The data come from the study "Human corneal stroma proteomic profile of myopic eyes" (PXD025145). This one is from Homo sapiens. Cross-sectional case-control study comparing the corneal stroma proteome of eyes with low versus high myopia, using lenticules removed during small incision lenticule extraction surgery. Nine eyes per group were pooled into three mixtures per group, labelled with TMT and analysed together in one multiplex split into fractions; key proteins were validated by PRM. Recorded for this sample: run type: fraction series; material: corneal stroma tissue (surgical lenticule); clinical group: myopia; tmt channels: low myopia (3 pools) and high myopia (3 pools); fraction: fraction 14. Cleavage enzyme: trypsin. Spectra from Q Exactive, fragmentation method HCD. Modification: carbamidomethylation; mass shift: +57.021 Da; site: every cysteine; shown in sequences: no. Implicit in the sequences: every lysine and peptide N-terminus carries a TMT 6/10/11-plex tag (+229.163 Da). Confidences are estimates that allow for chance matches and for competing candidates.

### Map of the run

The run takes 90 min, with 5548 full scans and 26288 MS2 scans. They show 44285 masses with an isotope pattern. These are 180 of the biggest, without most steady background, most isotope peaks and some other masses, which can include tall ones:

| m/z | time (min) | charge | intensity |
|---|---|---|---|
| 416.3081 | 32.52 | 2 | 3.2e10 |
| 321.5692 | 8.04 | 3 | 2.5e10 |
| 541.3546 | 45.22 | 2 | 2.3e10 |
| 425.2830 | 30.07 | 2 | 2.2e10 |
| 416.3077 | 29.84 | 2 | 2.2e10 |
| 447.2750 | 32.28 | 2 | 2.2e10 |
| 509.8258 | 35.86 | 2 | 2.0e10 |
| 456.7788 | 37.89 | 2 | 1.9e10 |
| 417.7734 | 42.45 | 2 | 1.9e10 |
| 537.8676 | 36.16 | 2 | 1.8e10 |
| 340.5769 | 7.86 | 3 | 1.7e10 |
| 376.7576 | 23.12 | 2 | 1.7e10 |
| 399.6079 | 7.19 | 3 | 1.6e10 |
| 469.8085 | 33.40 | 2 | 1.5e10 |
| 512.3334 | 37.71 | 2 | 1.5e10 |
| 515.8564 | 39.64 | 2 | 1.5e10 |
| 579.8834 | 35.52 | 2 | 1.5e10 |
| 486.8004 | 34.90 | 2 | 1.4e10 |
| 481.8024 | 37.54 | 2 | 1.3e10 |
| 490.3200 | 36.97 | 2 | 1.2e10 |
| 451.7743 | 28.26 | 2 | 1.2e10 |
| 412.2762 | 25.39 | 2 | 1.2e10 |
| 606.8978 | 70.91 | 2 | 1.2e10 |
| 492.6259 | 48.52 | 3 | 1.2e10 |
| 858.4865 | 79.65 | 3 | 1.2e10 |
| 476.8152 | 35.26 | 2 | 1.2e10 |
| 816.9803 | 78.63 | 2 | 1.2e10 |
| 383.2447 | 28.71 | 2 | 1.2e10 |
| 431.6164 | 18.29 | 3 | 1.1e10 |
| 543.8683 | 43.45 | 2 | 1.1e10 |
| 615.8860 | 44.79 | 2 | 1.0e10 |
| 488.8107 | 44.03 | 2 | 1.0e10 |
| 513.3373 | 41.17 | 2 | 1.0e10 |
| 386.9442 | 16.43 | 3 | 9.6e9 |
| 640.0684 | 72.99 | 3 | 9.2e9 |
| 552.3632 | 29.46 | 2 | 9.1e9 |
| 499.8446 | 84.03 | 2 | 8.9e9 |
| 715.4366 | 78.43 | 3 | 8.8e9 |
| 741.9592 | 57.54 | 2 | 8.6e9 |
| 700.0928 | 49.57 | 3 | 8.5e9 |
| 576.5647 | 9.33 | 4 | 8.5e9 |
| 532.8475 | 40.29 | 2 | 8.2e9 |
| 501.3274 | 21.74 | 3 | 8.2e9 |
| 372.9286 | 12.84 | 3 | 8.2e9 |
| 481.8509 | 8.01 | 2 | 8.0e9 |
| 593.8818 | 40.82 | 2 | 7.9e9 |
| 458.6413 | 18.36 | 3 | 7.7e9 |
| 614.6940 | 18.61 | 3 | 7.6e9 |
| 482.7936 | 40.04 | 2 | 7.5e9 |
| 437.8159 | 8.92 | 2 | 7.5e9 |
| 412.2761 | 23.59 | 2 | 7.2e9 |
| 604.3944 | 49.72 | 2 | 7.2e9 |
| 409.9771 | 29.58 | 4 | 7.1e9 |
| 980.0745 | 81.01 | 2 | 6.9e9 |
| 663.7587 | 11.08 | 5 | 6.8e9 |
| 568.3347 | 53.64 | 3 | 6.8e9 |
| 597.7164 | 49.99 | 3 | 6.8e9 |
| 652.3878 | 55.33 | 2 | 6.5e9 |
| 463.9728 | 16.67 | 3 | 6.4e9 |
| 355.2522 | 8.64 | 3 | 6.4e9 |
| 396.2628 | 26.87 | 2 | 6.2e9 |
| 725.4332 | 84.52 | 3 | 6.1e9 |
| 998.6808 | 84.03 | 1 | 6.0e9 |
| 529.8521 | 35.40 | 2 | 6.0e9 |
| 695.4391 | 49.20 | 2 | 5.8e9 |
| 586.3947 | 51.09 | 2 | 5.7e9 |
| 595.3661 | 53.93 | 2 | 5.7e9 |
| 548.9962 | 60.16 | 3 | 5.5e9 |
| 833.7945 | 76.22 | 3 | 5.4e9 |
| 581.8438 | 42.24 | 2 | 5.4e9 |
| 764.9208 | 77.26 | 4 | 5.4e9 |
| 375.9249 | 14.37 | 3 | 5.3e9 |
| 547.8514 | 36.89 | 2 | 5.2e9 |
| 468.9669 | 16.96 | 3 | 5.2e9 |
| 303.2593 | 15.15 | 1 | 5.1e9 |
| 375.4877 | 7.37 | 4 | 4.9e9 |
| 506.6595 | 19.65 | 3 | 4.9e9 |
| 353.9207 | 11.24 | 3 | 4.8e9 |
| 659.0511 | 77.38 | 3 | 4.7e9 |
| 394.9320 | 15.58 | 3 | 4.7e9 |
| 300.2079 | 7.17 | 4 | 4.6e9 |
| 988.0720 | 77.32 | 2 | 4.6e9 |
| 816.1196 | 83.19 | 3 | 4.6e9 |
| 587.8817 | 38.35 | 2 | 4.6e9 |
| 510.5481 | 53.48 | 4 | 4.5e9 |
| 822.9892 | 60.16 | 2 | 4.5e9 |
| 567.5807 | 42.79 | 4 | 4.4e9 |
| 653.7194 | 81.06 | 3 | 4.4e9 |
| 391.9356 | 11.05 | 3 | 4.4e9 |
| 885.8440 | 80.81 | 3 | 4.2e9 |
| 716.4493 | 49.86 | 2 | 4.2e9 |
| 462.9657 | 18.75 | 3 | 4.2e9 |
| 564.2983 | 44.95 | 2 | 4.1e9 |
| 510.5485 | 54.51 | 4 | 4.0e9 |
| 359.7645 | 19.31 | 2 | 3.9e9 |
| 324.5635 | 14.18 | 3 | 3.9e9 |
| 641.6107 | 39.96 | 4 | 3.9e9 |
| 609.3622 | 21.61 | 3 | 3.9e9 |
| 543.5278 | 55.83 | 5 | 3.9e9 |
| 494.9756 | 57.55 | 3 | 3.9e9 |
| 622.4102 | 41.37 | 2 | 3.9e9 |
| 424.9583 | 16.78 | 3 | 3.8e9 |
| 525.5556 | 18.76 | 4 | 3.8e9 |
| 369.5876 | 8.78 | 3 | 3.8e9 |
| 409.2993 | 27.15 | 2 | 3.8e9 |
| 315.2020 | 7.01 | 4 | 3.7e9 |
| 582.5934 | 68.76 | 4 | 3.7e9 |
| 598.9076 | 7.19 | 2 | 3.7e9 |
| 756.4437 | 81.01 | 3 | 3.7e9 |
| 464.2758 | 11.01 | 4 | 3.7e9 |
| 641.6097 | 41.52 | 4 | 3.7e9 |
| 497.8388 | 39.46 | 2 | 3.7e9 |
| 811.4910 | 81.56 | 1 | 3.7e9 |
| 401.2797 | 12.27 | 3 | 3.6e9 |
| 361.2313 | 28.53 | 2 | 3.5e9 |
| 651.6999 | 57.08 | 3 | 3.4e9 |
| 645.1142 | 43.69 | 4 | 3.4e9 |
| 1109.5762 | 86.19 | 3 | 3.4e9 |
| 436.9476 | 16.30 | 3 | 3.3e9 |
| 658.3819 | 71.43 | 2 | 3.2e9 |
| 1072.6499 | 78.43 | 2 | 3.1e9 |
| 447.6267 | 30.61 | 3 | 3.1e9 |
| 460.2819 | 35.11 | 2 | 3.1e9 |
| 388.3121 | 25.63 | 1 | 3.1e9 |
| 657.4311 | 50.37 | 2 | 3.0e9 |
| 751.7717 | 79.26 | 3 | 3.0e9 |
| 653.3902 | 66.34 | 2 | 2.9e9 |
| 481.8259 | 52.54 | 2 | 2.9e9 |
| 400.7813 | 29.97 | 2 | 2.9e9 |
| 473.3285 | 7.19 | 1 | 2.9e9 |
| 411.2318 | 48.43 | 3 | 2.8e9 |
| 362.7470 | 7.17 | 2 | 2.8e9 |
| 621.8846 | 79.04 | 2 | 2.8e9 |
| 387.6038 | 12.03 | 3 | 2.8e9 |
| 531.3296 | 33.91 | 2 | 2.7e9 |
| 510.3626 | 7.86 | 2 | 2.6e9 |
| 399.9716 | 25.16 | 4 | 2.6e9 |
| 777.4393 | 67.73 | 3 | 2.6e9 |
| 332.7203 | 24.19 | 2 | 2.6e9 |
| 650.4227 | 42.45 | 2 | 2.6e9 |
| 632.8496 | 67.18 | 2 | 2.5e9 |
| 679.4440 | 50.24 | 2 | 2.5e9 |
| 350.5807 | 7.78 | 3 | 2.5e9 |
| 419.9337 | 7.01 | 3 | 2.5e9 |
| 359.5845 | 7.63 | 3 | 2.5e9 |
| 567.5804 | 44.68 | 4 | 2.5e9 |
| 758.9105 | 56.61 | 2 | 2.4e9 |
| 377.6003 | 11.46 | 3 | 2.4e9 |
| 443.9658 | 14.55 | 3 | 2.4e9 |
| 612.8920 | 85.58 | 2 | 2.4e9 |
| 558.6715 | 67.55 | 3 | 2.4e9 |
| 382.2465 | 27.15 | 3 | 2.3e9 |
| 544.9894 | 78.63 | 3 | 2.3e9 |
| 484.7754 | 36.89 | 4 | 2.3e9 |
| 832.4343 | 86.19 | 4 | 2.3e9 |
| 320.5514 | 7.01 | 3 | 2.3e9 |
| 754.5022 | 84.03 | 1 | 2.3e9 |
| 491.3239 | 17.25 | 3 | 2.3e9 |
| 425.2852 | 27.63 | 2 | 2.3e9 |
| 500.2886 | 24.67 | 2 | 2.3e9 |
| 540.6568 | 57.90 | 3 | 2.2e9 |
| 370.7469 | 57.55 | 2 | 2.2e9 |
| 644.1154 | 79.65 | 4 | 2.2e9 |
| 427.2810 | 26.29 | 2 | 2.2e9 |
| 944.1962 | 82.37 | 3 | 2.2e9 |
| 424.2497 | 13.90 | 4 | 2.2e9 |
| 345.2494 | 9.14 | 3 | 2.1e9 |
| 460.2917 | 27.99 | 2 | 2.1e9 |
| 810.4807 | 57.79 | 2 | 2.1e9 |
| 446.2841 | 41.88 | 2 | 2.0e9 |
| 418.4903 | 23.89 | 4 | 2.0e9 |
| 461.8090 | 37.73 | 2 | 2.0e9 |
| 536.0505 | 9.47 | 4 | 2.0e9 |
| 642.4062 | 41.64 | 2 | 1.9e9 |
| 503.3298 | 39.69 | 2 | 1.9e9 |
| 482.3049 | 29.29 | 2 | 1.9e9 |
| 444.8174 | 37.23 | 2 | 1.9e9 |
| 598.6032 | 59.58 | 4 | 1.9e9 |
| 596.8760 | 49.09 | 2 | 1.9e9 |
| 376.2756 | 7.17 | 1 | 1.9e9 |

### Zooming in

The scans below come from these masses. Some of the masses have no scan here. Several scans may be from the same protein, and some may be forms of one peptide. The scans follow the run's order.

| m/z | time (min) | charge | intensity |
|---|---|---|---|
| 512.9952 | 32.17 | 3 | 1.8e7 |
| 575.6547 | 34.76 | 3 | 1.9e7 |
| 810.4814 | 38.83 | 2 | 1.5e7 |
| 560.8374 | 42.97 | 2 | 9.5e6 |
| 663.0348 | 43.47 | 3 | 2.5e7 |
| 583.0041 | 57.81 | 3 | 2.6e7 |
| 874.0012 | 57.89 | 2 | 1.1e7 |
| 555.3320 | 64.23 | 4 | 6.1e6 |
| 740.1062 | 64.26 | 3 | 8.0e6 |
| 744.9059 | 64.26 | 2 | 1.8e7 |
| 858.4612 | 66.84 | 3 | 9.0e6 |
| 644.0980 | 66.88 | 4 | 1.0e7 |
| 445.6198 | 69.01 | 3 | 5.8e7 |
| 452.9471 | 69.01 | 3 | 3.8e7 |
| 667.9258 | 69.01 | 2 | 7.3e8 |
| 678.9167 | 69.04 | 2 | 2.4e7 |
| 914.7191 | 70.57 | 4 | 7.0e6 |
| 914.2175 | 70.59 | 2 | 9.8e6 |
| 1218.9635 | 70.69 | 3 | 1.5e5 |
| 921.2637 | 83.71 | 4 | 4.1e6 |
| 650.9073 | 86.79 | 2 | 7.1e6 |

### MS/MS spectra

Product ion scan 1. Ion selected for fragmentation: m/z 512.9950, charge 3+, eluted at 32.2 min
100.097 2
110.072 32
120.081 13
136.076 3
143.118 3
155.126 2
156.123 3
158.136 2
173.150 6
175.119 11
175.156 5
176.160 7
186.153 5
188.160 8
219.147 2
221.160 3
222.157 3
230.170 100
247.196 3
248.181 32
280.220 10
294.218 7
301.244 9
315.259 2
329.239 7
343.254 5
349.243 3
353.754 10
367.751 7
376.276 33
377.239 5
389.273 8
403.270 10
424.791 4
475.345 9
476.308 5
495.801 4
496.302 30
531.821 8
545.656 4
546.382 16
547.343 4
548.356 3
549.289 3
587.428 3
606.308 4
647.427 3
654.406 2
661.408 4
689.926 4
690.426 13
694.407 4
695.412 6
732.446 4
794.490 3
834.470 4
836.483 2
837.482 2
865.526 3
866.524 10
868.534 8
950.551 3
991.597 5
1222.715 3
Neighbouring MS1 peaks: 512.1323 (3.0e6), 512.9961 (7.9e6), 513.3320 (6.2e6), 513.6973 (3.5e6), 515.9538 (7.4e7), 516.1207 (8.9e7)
Plausible peptides:
#1 KFAADAVK (secure)
From: Transaldolase (TALDO1, P37837)
Peak labels: 120.081: imm. F, 230.170: intact tag, 294.218: b1^2, 367.751: b2^2, 376.276: y1, 403.270: b3^2, 475.345: y2, 496.302: b5^2, 531.821: b6^2, 546.382: y3, 587.428: b1, 661.408: y4, 732.446: y5, 950.551: y7, 991.597: b5

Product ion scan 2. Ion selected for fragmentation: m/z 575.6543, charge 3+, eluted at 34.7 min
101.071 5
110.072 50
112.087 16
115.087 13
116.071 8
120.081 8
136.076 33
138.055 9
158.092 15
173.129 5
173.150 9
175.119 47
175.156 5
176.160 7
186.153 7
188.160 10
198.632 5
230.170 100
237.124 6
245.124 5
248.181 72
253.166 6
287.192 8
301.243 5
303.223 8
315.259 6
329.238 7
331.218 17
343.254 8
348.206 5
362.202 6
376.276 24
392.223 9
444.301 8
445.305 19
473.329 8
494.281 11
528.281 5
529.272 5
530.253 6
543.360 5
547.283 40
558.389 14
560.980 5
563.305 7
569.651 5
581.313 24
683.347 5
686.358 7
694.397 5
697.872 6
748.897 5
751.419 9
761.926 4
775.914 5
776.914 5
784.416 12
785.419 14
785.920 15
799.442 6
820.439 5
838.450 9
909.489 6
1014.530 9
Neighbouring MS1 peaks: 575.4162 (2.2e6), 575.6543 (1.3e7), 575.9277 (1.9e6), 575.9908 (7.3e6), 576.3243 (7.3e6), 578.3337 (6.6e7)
Plausible peptides:
#1 TYSLGSALRPSTSR (secure)
From: Vimentin (VIM, P08670)
Peak labels: 112.087: imm. R-NH3, 136.076: imm. Y, 158.092: y1-NH3, 175.119: y1, 230.170: intact tag, 245.124: y2-NH3, 303.223: a1, 331.218: b1, 494.281: b2, 529.272: y5-H2O, 530.253: y5-NH3, 547.283: y5, 563.305: b3-H2O, 569.651: precursor-H2O^3, 581.313: b3, 686.358: y6-NH3, 694.397: b4, 697.872: y13^2, 751.419: b5, 799.442: y7-NH3, 820.439: b6-H2O, 838.450: b6, 909.489: b7, 1014.530: y10-NH3

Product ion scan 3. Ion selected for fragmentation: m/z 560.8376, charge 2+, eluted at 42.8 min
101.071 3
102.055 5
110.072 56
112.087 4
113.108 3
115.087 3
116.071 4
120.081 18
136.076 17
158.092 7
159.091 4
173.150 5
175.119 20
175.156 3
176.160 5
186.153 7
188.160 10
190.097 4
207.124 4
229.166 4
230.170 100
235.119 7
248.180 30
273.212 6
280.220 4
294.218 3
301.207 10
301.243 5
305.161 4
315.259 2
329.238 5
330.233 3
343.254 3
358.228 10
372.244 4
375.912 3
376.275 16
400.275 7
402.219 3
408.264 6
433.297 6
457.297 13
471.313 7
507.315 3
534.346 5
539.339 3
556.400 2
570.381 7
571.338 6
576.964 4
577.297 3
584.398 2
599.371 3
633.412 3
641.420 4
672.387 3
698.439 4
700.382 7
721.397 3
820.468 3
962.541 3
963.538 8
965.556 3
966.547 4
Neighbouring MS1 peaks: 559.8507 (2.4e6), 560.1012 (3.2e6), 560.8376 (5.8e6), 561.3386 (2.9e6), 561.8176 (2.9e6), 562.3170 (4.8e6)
Plausible peptides:
#1 AVGLAGTFR (secure)
From: Collagen alpha-1(XVIII) chain (COL18A1, P39060)
Peak labels: 112.087: imm. R-NH3, 120.081: imm. F, 158.092: y1-NH3, 175.119: y1, 230.170: intact tag, 273.212: a1, 301.207: b1, 305.161: y2-NH3, 400.275: b2, 457.297: b3, 570.381: b4, 641.420: b5, 698.439: b6, 721.397: y7, 820.468: y8

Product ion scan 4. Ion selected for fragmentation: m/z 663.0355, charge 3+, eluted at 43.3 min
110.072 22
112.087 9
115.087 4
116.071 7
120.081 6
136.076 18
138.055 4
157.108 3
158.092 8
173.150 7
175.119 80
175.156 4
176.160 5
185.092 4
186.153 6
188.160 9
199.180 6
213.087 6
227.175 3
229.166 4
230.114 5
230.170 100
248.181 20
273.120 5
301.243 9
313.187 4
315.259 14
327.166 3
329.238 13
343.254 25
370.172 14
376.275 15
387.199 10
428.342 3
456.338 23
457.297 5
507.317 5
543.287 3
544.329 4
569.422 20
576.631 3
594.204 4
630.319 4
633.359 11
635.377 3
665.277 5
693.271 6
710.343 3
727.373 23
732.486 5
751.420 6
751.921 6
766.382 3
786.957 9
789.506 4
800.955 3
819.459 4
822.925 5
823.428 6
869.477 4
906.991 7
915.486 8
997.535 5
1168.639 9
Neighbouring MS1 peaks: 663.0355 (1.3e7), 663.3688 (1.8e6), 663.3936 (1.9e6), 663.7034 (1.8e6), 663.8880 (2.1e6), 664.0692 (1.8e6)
Plausible peptides:
#1 LLIYGNSNRPSGVPDR (secure)
From: Immunoglobulin lambda variable 1-40 (IGLV1-40, P01703)
Peak labels: 112.087: imm. R-NH3, 136.076: imm. Y, 157.108: y1-H2O, 158.092: y1-NH3, 175.119: y1, 185.092: int PS, 199.180: int LI-CO, 213.087: int PD, 227.175: int LI, 230.170: intact tag, 273.120: y2-NH3, 315.259: a1, 343.254: b1, 370.172: y3-NH3, 387.199: y3, 428.342: a2, 456.338: b2, 543.287: y5, 569.422: b3, 630.319: y6, 710.343: y7-NH3, 727.373: y7, 732.486: b4, 751.420: b12^2, 751.921: b12^2 iso1, 766.382: y14^2, 789.506: b5, 800.955: b13^2, 822.925: y15^2, 823.428: y15^2 iso1, 906.991: b15^2

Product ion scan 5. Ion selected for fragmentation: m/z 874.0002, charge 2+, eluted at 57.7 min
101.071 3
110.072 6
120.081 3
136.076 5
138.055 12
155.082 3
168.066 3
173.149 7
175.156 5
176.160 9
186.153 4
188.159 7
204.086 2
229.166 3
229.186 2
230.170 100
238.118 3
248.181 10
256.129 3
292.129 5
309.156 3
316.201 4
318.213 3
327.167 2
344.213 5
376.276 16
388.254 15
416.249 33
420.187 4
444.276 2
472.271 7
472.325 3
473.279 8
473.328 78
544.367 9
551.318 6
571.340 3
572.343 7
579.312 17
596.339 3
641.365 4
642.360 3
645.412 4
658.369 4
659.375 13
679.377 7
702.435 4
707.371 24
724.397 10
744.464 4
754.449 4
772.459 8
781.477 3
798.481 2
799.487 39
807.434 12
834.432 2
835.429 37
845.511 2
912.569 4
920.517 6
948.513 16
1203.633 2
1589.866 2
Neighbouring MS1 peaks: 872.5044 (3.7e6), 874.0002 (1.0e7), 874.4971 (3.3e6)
Plausible peptides:
#1 WYQQLPGTAPK (secure)
From: Immunoglobulin lambda variable 1-40 (IGLV1-40, P01703) (or a close relative)
Peak labels: 101.071: imm. Q, 136.076: imm. Y, 155.082: int PG, 230.170: intact tag, 238.118: int PGT-H2O, 256.129: int PGT, 292.129: int YQ, 327.167: int PGTA, 376.276: y1, 388.254: a1, 416.249: b1, 420.187: int YQQ, 473.328: y2, 544.367: y3, 551.318: a2, 579.312: b2, 645.412: y4, 679.377: a3, 702.435: y5, 707.371: b3, 781.477: y6-H2O, 799.487: y6, 807.434: a4, 835.429: b4, 912.569: y7, 920.517: a5, 948.513: b5, 1203.633: b8

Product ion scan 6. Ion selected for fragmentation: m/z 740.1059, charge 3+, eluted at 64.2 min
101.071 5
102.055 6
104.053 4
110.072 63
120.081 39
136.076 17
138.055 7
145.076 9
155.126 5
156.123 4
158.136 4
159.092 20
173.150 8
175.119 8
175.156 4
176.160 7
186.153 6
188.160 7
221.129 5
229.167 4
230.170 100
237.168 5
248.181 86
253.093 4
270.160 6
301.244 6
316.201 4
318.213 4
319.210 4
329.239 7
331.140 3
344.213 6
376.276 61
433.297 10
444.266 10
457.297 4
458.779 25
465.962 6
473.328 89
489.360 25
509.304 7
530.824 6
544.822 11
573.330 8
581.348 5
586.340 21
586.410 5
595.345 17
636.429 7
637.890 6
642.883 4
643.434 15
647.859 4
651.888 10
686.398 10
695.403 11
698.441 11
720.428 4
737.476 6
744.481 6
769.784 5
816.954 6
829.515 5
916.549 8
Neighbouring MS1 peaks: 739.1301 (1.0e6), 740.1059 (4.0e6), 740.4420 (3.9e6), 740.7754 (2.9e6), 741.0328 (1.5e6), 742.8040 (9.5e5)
Plausible peptides:
#1 VDKDTATLSWGLPK (secure)
From: Neural cell adhesion molecule L1-like protein (CHL1, O00533)
Peak labels: 159.092: imm. W, 230.170: intact tag, 237.168: y2^2, 301.244: a1, 329.239: b1, 331.140: int SWG, 376.276: y1, 444.266: b2, 458.779: b4^2, 473.328: y2, 509.304: b5^2, 544.822: b6^2, 586.340: b7-H2O^2, 586.410: y3, 595.345: b7^2, 642.883: b8-H2O^2, 643.434: y4, 651.888: b8^2, 686.398: b9-H2O^2, 695.403: b9^2, 816.954: b11^2, 829.515: y5, 916.549: b4

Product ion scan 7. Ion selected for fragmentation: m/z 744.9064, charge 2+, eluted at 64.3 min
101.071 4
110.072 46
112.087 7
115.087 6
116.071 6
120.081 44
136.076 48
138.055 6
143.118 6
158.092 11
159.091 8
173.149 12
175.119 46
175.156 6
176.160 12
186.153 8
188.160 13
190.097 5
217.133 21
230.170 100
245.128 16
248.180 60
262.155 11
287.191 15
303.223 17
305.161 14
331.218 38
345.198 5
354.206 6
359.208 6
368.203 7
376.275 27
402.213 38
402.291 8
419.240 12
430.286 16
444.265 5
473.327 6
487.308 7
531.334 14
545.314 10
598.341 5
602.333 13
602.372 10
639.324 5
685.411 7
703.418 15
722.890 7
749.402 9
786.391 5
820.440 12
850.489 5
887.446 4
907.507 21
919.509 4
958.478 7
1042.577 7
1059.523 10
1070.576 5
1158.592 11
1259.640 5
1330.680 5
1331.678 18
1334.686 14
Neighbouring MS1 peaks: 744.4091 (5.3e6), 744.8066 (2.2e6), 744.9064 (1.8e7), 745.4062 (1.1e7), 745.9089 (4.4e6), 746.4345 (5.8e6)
Plausible peptides:
#1 TVTATFGYPFR (secure)
From: Synaptophysin-like protein 1 (SYPL1, Q16563)
Peak labels: 112.087: imm. R-NH3, 120.081: imm. F, 136.076: imm. Y, 158.092: y1-NH3, 175.119: y1, 217.133: int PF-CO, 230.170: intact tag, 245.128: int PF, 303.223: a1, 305.161: y2-NH3, 331.218: b1, 402.213: y3-NH3, 402.291: a2, 419.240: y3, 430.286: b2, 531.334: b3, 602.372: b4, 639.324: y5, 685.411: b5-H2O, 703.418: b5, 786.391: y6, 850.489: b6, 887.446: y7, 907.507: b7, 958.478: y8, 1042.577: a8, 1059.523: y9, 1070.576: b8, 1158.592: y10

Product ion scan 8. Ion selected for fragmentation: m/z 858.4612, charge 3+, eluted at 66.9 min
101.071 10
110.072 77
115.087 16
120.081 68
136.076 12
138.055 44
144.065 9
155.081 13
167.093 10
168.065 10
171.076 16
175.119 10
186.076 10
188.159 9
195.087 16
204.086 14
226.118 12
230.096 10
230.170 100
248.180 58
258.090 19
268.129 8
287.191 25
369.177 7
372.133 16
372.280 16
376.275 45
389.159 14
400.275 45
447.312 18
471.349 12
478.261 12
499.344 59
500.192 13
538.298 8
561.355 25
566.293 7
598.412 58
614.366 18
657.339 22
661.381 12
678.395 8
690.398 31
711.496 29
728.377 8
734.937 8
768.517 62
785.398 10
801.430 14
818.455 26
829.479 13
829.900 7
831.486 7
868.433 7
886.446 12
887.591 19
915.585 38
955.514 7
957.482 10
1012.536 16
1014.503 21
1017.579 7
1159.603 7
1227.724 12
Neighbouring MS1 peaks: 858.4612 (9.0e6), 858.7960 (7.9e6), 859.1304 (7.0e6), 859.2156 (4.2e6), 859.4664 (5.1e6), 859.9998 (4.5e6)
Plausible peptides:
#1 GLVVLGFPCNQFGHQENAK (secure)
From: Glutathione peroxidase 1 (GPX1, P07203)
Peak labels: 101.071: imm. Q, 110.072: imm. H, 120.081: imm. F, 167.093: int GH-CO, 195.087: int GH, 230.096: int PC-CO, 230.170: intact tag, 258.090: int PC, 287.191: b1, 372.133: int PCN, 372.280: a2, 376.275: y1, 400.275: b2, 447.312: y2, 471.349: a3, 478.261: y6^2, 499.344: b3, 500.192: int PCNQ, 561.355: y3, 598.412: b4, 690.398: y4, 711.496: b5, 768.517: b6, 801.430: y5-NH3, 818.455: y5, 829.900: y12^2, 887.591: a7, 915.585: b7, 955.514: y6, 1012.536: y7, 1159.603: y8

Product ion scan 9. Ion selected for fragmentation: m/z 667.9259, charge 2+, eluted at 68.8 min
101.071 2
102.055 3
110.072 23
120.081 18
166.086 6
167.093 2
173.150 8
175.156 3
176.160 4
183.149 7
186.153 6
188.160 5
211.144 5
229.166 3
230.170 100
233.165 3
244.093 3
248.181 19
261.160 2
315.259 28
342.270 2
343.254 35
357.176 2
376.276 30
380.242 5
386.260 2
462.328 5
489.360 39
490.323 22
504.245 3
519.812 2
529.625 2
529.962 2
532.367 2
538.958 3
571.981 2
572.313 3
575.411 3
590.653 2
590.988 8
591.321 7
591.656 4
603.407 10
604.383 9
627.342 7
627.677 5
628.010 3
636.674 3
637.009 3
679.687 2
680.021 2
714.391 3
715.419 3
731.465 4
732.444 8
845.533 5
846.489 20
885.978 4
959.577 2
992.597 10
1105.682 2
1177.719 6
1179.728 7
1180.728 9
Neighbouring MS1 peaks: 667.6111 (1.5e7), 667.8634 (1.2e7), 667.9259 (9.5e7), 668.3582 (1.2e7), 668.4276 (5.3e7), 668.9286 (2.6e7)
Plausible peptides:
#1 IFLQDIK (secure)
From: Ferritin heavy chain (FTH1, P02794)
Peak labels: 101.071: imm. Q, 120.081: imm. F, 230.170: intact tag, 233.165: int FL-CO, 244.093: int QD, 261.160: int FL, 315.259: a1, 343.254: b1, 357.176: int LQD, 376.276: y1, 462.328: a2, 489.360: y2, 490.323: b2, 504.245: int FLQD, 575.411: a3, 603.407: b3, 604.383: y3, 715.419: y4-NH3, 731.465: b4, 732.444: y4, 845.533: y5, 846.489: b5, 959.577: b6, 992.597: y6

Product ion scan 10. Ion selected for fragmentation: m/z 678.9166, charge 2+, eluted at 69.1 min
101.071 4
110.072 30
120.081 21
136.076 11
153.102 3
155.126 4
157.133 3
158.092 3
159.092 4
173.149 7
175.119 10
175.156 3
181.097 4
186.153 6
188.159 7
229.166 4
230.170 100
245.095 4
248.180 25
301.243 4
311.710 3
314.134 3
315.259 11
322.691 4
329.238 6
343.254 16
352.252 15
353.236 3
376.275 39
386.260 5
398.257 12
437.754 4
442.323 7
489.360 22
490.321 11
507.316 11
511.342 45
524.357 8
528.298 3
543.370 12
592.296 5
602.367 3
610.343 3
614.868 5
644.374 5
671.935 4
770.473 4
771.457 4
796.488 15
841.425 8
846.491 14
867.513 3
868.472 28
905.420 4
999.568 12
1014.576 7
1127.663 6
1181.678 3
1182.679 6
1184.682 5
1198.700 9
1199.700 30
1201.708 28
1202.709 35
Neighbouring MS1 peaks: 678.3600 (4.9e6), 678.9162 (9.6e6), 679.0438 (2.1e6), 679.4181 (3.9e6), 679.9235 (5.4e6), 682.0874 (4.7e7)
Relative to scan 9, the neutral mass is about 21.98 Da heavier. Shared peaks include that scan's b1, b2, y1 and y2. Shifted by that mass: scan 9's b5 to 868.472, y5 to 867.513, y6 to 1014.576.
Plausible peptides:
#1 IFLQDIK, carrying a sodium ion in place of a proton (+21.982 Da) at an undetermined site (probable)
From: Ferritin heavy chain (FTH1, P02794)
Peak labels: 101.071: imm. Q, 120.081: imm. F, 230.170: intact tag, 315.259: a1, 343.254: b1, 376.275: y1, 489.360: y2, 490.321: b2, 867.513: y5, 868.472: b5, 1014.576: y6

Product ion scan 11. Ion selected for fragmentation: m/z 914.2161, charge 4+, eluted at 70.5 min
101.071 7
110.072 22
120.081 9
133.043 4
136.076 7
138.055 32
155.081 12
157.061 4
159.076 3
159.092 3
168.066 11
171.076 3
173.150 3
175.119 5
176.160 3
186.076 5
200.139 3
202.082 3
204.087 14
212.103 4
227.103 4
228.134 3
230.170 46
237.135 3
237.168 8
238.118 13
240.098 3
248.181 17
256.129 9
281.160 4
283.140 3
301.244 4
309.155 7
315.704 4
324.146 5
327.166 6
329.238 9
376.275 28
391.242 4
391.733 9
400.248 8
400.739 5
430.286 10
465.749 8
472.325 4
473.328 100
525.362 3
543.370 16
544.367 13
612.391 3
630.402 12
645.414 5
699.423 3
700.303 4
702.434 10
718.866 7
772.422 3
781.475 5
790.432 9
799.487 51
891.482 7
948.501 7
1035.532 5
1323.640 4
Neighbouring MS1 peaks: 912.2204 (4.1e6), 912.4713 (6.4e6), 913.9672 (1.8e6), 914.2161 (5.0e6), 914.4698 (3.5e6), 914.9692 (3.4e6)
Plausible peptides:
#1 VTISCTGSSSNIGAGYDVHWYQQLPGTAPK selected as M+1 (probable)
From: Immunoglobulin lambda variable 1-40 (IGLV1-40, P01703)
Peak labels: 101.071: imm. Q, 110.072: imm. H, 133.043: imm. C(cam), 136.076: imm. Y, 155.081: int PG, 159.076: int TG, 159.092: imm. W, 200.139: int NI-CO, 202.082: int SN, 228.134: int NI, 230.170: intact tag, 237.135: int VH, 237.168: y2^2, 238.118: int PGT-H2O, 256.129: int PGT, 301.244: a1, 324.146: int HW, 327.166: int PGTA, 329.238: b1, 376.275: y1, 391.242: y6-H2O^2, 391.733: y6-NH3^2, 400.248: y6^2, 430.286: b2, 473.328: y2, 525.362: b3-H2O, 543.370: b3, 544.367: y3, 612.391: b4-H2O, 630.402: b4, 645.414: y4, 702.434: y5, 772.422: b5-H2O, 781.475: y6-H2O, 790.432: b5, 799.487: y6, 891.482: b6, 948.501: b7, 1035.532: b8, 1323.640: b11

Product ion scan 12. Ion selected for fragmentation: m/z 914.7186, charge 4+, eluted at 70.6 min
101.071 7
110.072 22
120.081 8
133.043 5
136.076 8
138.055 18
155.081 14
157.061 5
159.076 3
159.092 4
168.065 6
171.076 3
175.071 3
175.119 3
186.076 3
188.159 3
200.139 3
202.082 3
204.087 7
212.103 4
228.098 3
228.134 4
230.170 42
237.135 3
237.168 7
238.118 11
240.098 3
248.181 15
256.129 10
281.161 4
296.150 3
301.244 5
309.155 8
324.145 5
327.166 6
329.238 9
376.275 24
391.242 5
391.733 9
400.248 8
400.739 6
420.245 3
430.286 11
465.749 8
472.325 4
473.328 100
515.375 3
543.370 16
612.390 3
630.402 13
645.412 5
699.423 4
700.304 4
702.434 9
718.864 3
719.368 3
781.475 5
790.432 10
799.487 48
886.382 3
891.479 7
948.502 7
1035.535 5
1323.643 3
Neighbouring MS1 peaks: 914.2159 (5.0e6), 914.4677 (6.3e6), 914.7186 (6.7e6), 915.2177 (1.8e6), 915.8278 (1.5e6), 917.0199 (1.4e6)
Plausible peptides:
#1 VTISCTGSSSNIGAGYDVHWYQQLPGTAPK selected as M+3 (probable)
From: Immunoglobulin lambda variable 1-40 (IGLV1-40, P01703)
Peak labels: 101.071: imm. Q, 110.072: imm. H, 133.043: imm. C(cam), 136.076: imm. Y, 155.081: int PG, 157.061: int SS-H2O, 159.076: int TG, 159.092: imm. W, 175.071: int SS, 200.139: int NI-CO, 202.082: int SN, 228.134: int NI, 230.170: intact tag, 237.135: int VH, 237.168: y2^2, 238.118: int PGT-H2O, 256.129: int PGT, 296.150: int HW-CO, 301.244: a1, 324.145: int HW, 327.166: int PGTA, 329.238: b1, 376.275: y1, 391.242: y6-H2O^2, 391.733: y6-NH3^2, 400.248: y6^2, 430.286: b2, 473.328: y2, 515.375: a3, 543.370: b3, 612.390: b4-H2O, 630.402: b4, 645.412: y4, 702.434: y5, 781.475: y6-H2O, 790.432: b5, 799.487: y6, 891.479: b6, 948.502: b7, 1035.535: b8, 1323.643: b11

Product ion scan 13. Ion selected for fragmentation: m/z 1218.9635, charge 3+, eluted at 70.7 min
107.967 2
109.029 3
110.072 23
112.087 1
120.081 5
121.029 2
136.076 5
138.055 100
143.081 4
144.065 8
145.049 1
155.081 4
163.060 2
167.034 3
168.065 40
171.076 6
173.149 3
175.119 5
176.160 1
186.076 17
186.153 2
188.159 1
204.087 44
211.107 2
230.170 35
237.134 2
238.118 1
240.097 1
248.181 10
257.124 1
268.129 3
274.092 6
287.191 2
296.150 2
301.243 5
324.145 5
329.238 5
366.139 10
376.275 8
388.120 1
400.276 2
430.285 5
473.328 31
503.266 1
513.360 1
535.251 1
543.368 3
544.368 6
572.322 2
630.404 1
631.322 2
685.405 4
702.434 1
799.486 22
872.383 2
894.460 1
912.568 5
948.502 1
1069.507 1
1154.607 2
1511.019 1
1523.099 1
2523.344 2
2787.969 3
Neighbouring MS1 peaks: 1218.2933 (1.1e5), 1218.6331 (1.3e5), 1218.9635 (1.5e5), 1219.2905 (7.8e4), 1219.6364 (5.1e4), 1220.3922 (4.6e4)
Plausible peptides:
#1 VTISCTGSSSNIGAGYDVHWYQQLPGTAPK selected as M+2 (probable)
From: Immunoglobulin lambda variable 1-40 (IGLV1-40, P01703)
Peak labels: 110.072: imm. H, 136.076: imm. Y, 230.170: intact tag, 301.243: a1, 329.238: b1, 376.275: y1, 430.285: b2, 473.328: y2, 543.368: b3, 544.368: y3, 630.404: b4, 685.405: y5-NH3, 702.434: y5, 799.486: y6, 912.568: y7, 948.502: b7

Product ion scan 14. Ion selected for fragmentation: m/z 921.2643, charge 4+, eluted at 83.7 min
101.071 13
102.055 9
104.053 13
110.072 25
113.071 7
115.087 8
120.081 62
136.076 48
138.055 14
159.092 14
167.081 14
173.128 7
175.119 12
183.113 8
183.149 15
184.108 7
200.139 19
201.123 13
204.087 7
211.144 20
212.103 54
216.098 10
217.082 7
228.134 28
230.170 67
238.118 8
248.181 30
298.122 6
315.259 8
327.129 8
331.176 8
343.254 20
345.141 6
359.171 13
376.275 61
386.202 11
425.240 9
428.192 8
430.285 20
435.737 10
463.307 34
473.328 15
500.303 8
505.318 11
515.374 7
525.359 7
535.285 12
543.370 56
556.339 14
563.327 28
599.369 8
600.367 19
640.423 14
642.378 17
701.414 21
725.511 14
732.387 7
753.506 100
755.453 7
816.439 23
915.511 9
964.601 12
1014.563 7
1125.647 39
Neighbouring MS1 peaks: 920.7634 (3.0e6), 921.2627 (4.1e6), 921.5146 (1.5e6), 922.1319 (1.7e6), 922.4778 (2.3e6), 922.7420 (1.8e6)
Plausible peptides:
#1 ISLPLPNFSSLNLRETN(deam)LDSLPLVDTHSK selected as M+2 (uncertain)
#2 ISLPLPNFSSLN(deam)LRETNLDSLPLVDTHSK selected as M+2 (uncertain)
From: Vimentin (VIM, P08670)
Peak labels (top candidate): 102.055: imm. E, 110.072: imm. H, 120.081: imm. F, 173.128: int SL-CO, 183.113: int SL-H2O, 183.149: int LP-CO, 184.108: int PN-CO, 200.139: int LN-CO, 201.123: int SL, 211.144: int LP, 212.103: int PN, 217.082: int TN(deam), 228.134: int LN, 230.170: intact tag, 315.259: a1, 343.254: b1, 359.171: int PNF, 376.275: y1, 425.240: int PLVD, 430.285: b2, 463.307: y2, 515.374: a3, 525.359: b3-H2O, 543.370: b3, 563.327: y8^2, 600.367: y3, 640.423: b4, 701.414: y4, 725.511: a5, 753.506: b5, 816.439: y5, 915.511: y6, 964.601: b7, 1125.647: y8

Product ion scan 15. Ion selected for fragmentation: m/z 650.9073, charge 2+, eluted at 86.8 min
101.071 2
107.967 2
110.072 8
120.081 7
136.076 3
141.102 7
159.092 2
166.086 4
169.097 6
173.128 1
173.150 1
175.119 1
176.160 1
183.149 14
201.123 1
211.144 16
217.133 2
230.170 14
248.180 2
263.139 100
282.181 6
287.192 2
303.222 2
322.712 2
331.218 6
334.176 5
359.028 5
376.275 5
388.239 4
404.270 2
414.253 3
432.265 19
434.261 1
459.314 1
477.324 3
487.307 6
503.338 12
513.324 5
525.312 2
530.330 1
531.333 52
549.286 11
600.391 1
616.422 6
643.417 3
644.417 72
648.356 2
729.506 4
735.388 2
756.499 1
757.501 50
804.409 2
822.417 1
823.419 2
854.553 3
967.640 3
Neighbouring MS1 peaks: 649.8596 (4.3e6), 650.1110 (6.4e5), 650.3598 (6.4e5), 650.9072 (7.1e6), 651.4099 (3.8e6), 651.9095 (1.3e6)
Plausible peptides:
#1 TTVILPLAPF (secure)
From: Neural cell adhesion molecule L1-like protein (CHL1, O00533)
Peak labels: 120.081: imm. F, 141.102: int AP-CO, 166.086: y1, 169.097: int AP, 173.128: int TV-CO, 183.149: int LP-CO, 201.123: int TV, 211.144: int LP, 230.170: intact tag, 263.139: y2, 282.181: int PLA, 303.222: a1, 331.218: b1, 334.176: y3, 404.270: a2, 414.253: b2-H2O, 432.265: b2, 503.338: a3, 513.324: b3-H2O, 531.333: b3, 616.422: a4, 644.417: b4, 729.506: a5, 757.501: b5, 854.553: b6, 967.640: b7

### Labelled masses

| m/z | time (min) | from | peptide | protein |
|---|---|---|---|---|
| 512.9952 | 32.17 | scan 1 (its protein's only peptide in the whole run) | KFAADAVK | TALDO1 (rests on one peptide) |
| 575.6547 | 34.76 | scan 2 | TYSLGSALRPSTSR | VIM |
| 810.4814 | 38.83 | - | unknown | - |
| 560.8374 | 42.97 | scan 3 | AVGLAGTFR | COL18A1 |
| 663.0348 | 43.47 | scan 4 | LLIYGNSNRPSGVPDR | IGLV1-40 |
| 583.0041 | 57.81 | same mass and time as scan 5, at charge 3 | WYQQLPGTAPK | IGLV1-40 (or a close relative) |
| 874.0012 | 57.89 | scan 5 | WYQQLPGTAPK | IGLV1-40 (or a close relative) |
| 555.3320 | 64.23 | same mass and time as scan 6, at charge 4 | VDKDTATLSWGLPK | CHL1 |
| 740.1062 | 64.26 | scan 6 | VDKDTATLSWGLPK | CHL1 |
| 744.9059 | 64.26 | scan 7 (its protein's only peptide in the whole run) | TVTATFGYPFR | SYPL1 (rests on one peptide) |
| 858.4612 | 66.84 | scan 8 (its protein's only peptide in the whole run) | GLVVLGFPCNQFGHQENAK | GPX1 (rests on one peptide) |
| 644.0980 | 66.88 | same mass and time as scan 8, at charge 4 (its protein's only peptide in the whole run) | GLVVLGFPCNQFGHQENAK | GPX1 (rests on one peptide) |
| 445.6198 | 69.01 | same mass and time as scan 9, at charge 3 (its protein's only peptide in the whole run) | IFLQDIK | FTH1 (rests on one peptide) |
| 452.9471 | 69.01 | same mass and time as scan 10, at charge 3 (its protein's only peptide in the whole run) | IFLQDIK, carrying a sodium ion in place of a proton (+21.982 Da) at an undetermined site | FTH1 (rests on one peptide) |
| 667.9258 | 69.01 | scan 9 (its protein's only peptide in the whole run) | IFLQDIK | FTH1 (rests on one peptide) |
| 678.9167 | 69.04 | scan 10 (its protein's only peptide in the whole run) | IFLQDIK and a sodium ion in place of a proton (+21.982 Da), position not fixed by the fragments | FTH1 (rests on one peptide) |
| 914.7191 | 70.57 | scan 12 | VTISCTGSSSNIGAGYDVHWYQQLPGTAPK selected as M+3 | IGLV1-40 |
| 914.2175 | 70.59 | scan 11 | VTISCTGSSSNIGAGYDVHWYQQLPGTAPK selected as M+1 | IGLV1-40 |
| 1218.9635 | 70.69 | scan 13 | VTISCTGSSSNIGAGYDVHWYQQLPGTAPK selected as M+2 | IGLV1-40 |
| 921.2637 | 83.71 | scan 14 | ISLPLPNFSSLNLRETN(deam)LDSLPLVDTHSK selected as M+2 (uncertain) | VIM |
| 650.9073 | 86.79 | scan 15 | TTVILPLAPF | CHL1 |

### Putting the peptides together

- Scans 2 and 14: 2 peptides of Vimentin (VIM, P08670). These scans cover residues 37-50 and 411-439 of its 466 residues.
- Scans 4, 5, 11, 12 and 13: 3 peptides of Immunoglobulin lambda variable 1-40 (IGLV1-40, P01703). These scans cover residues 37-82 of its 118 residues. 1 of the peptides could also come from a close relative.
- Scans 6 and 15: 2 peptides of Neural cell adhesion molecule L1-like protein (CHL1, O00533). These scans cover residues 670-679 and 927-940 of its 1208 residues.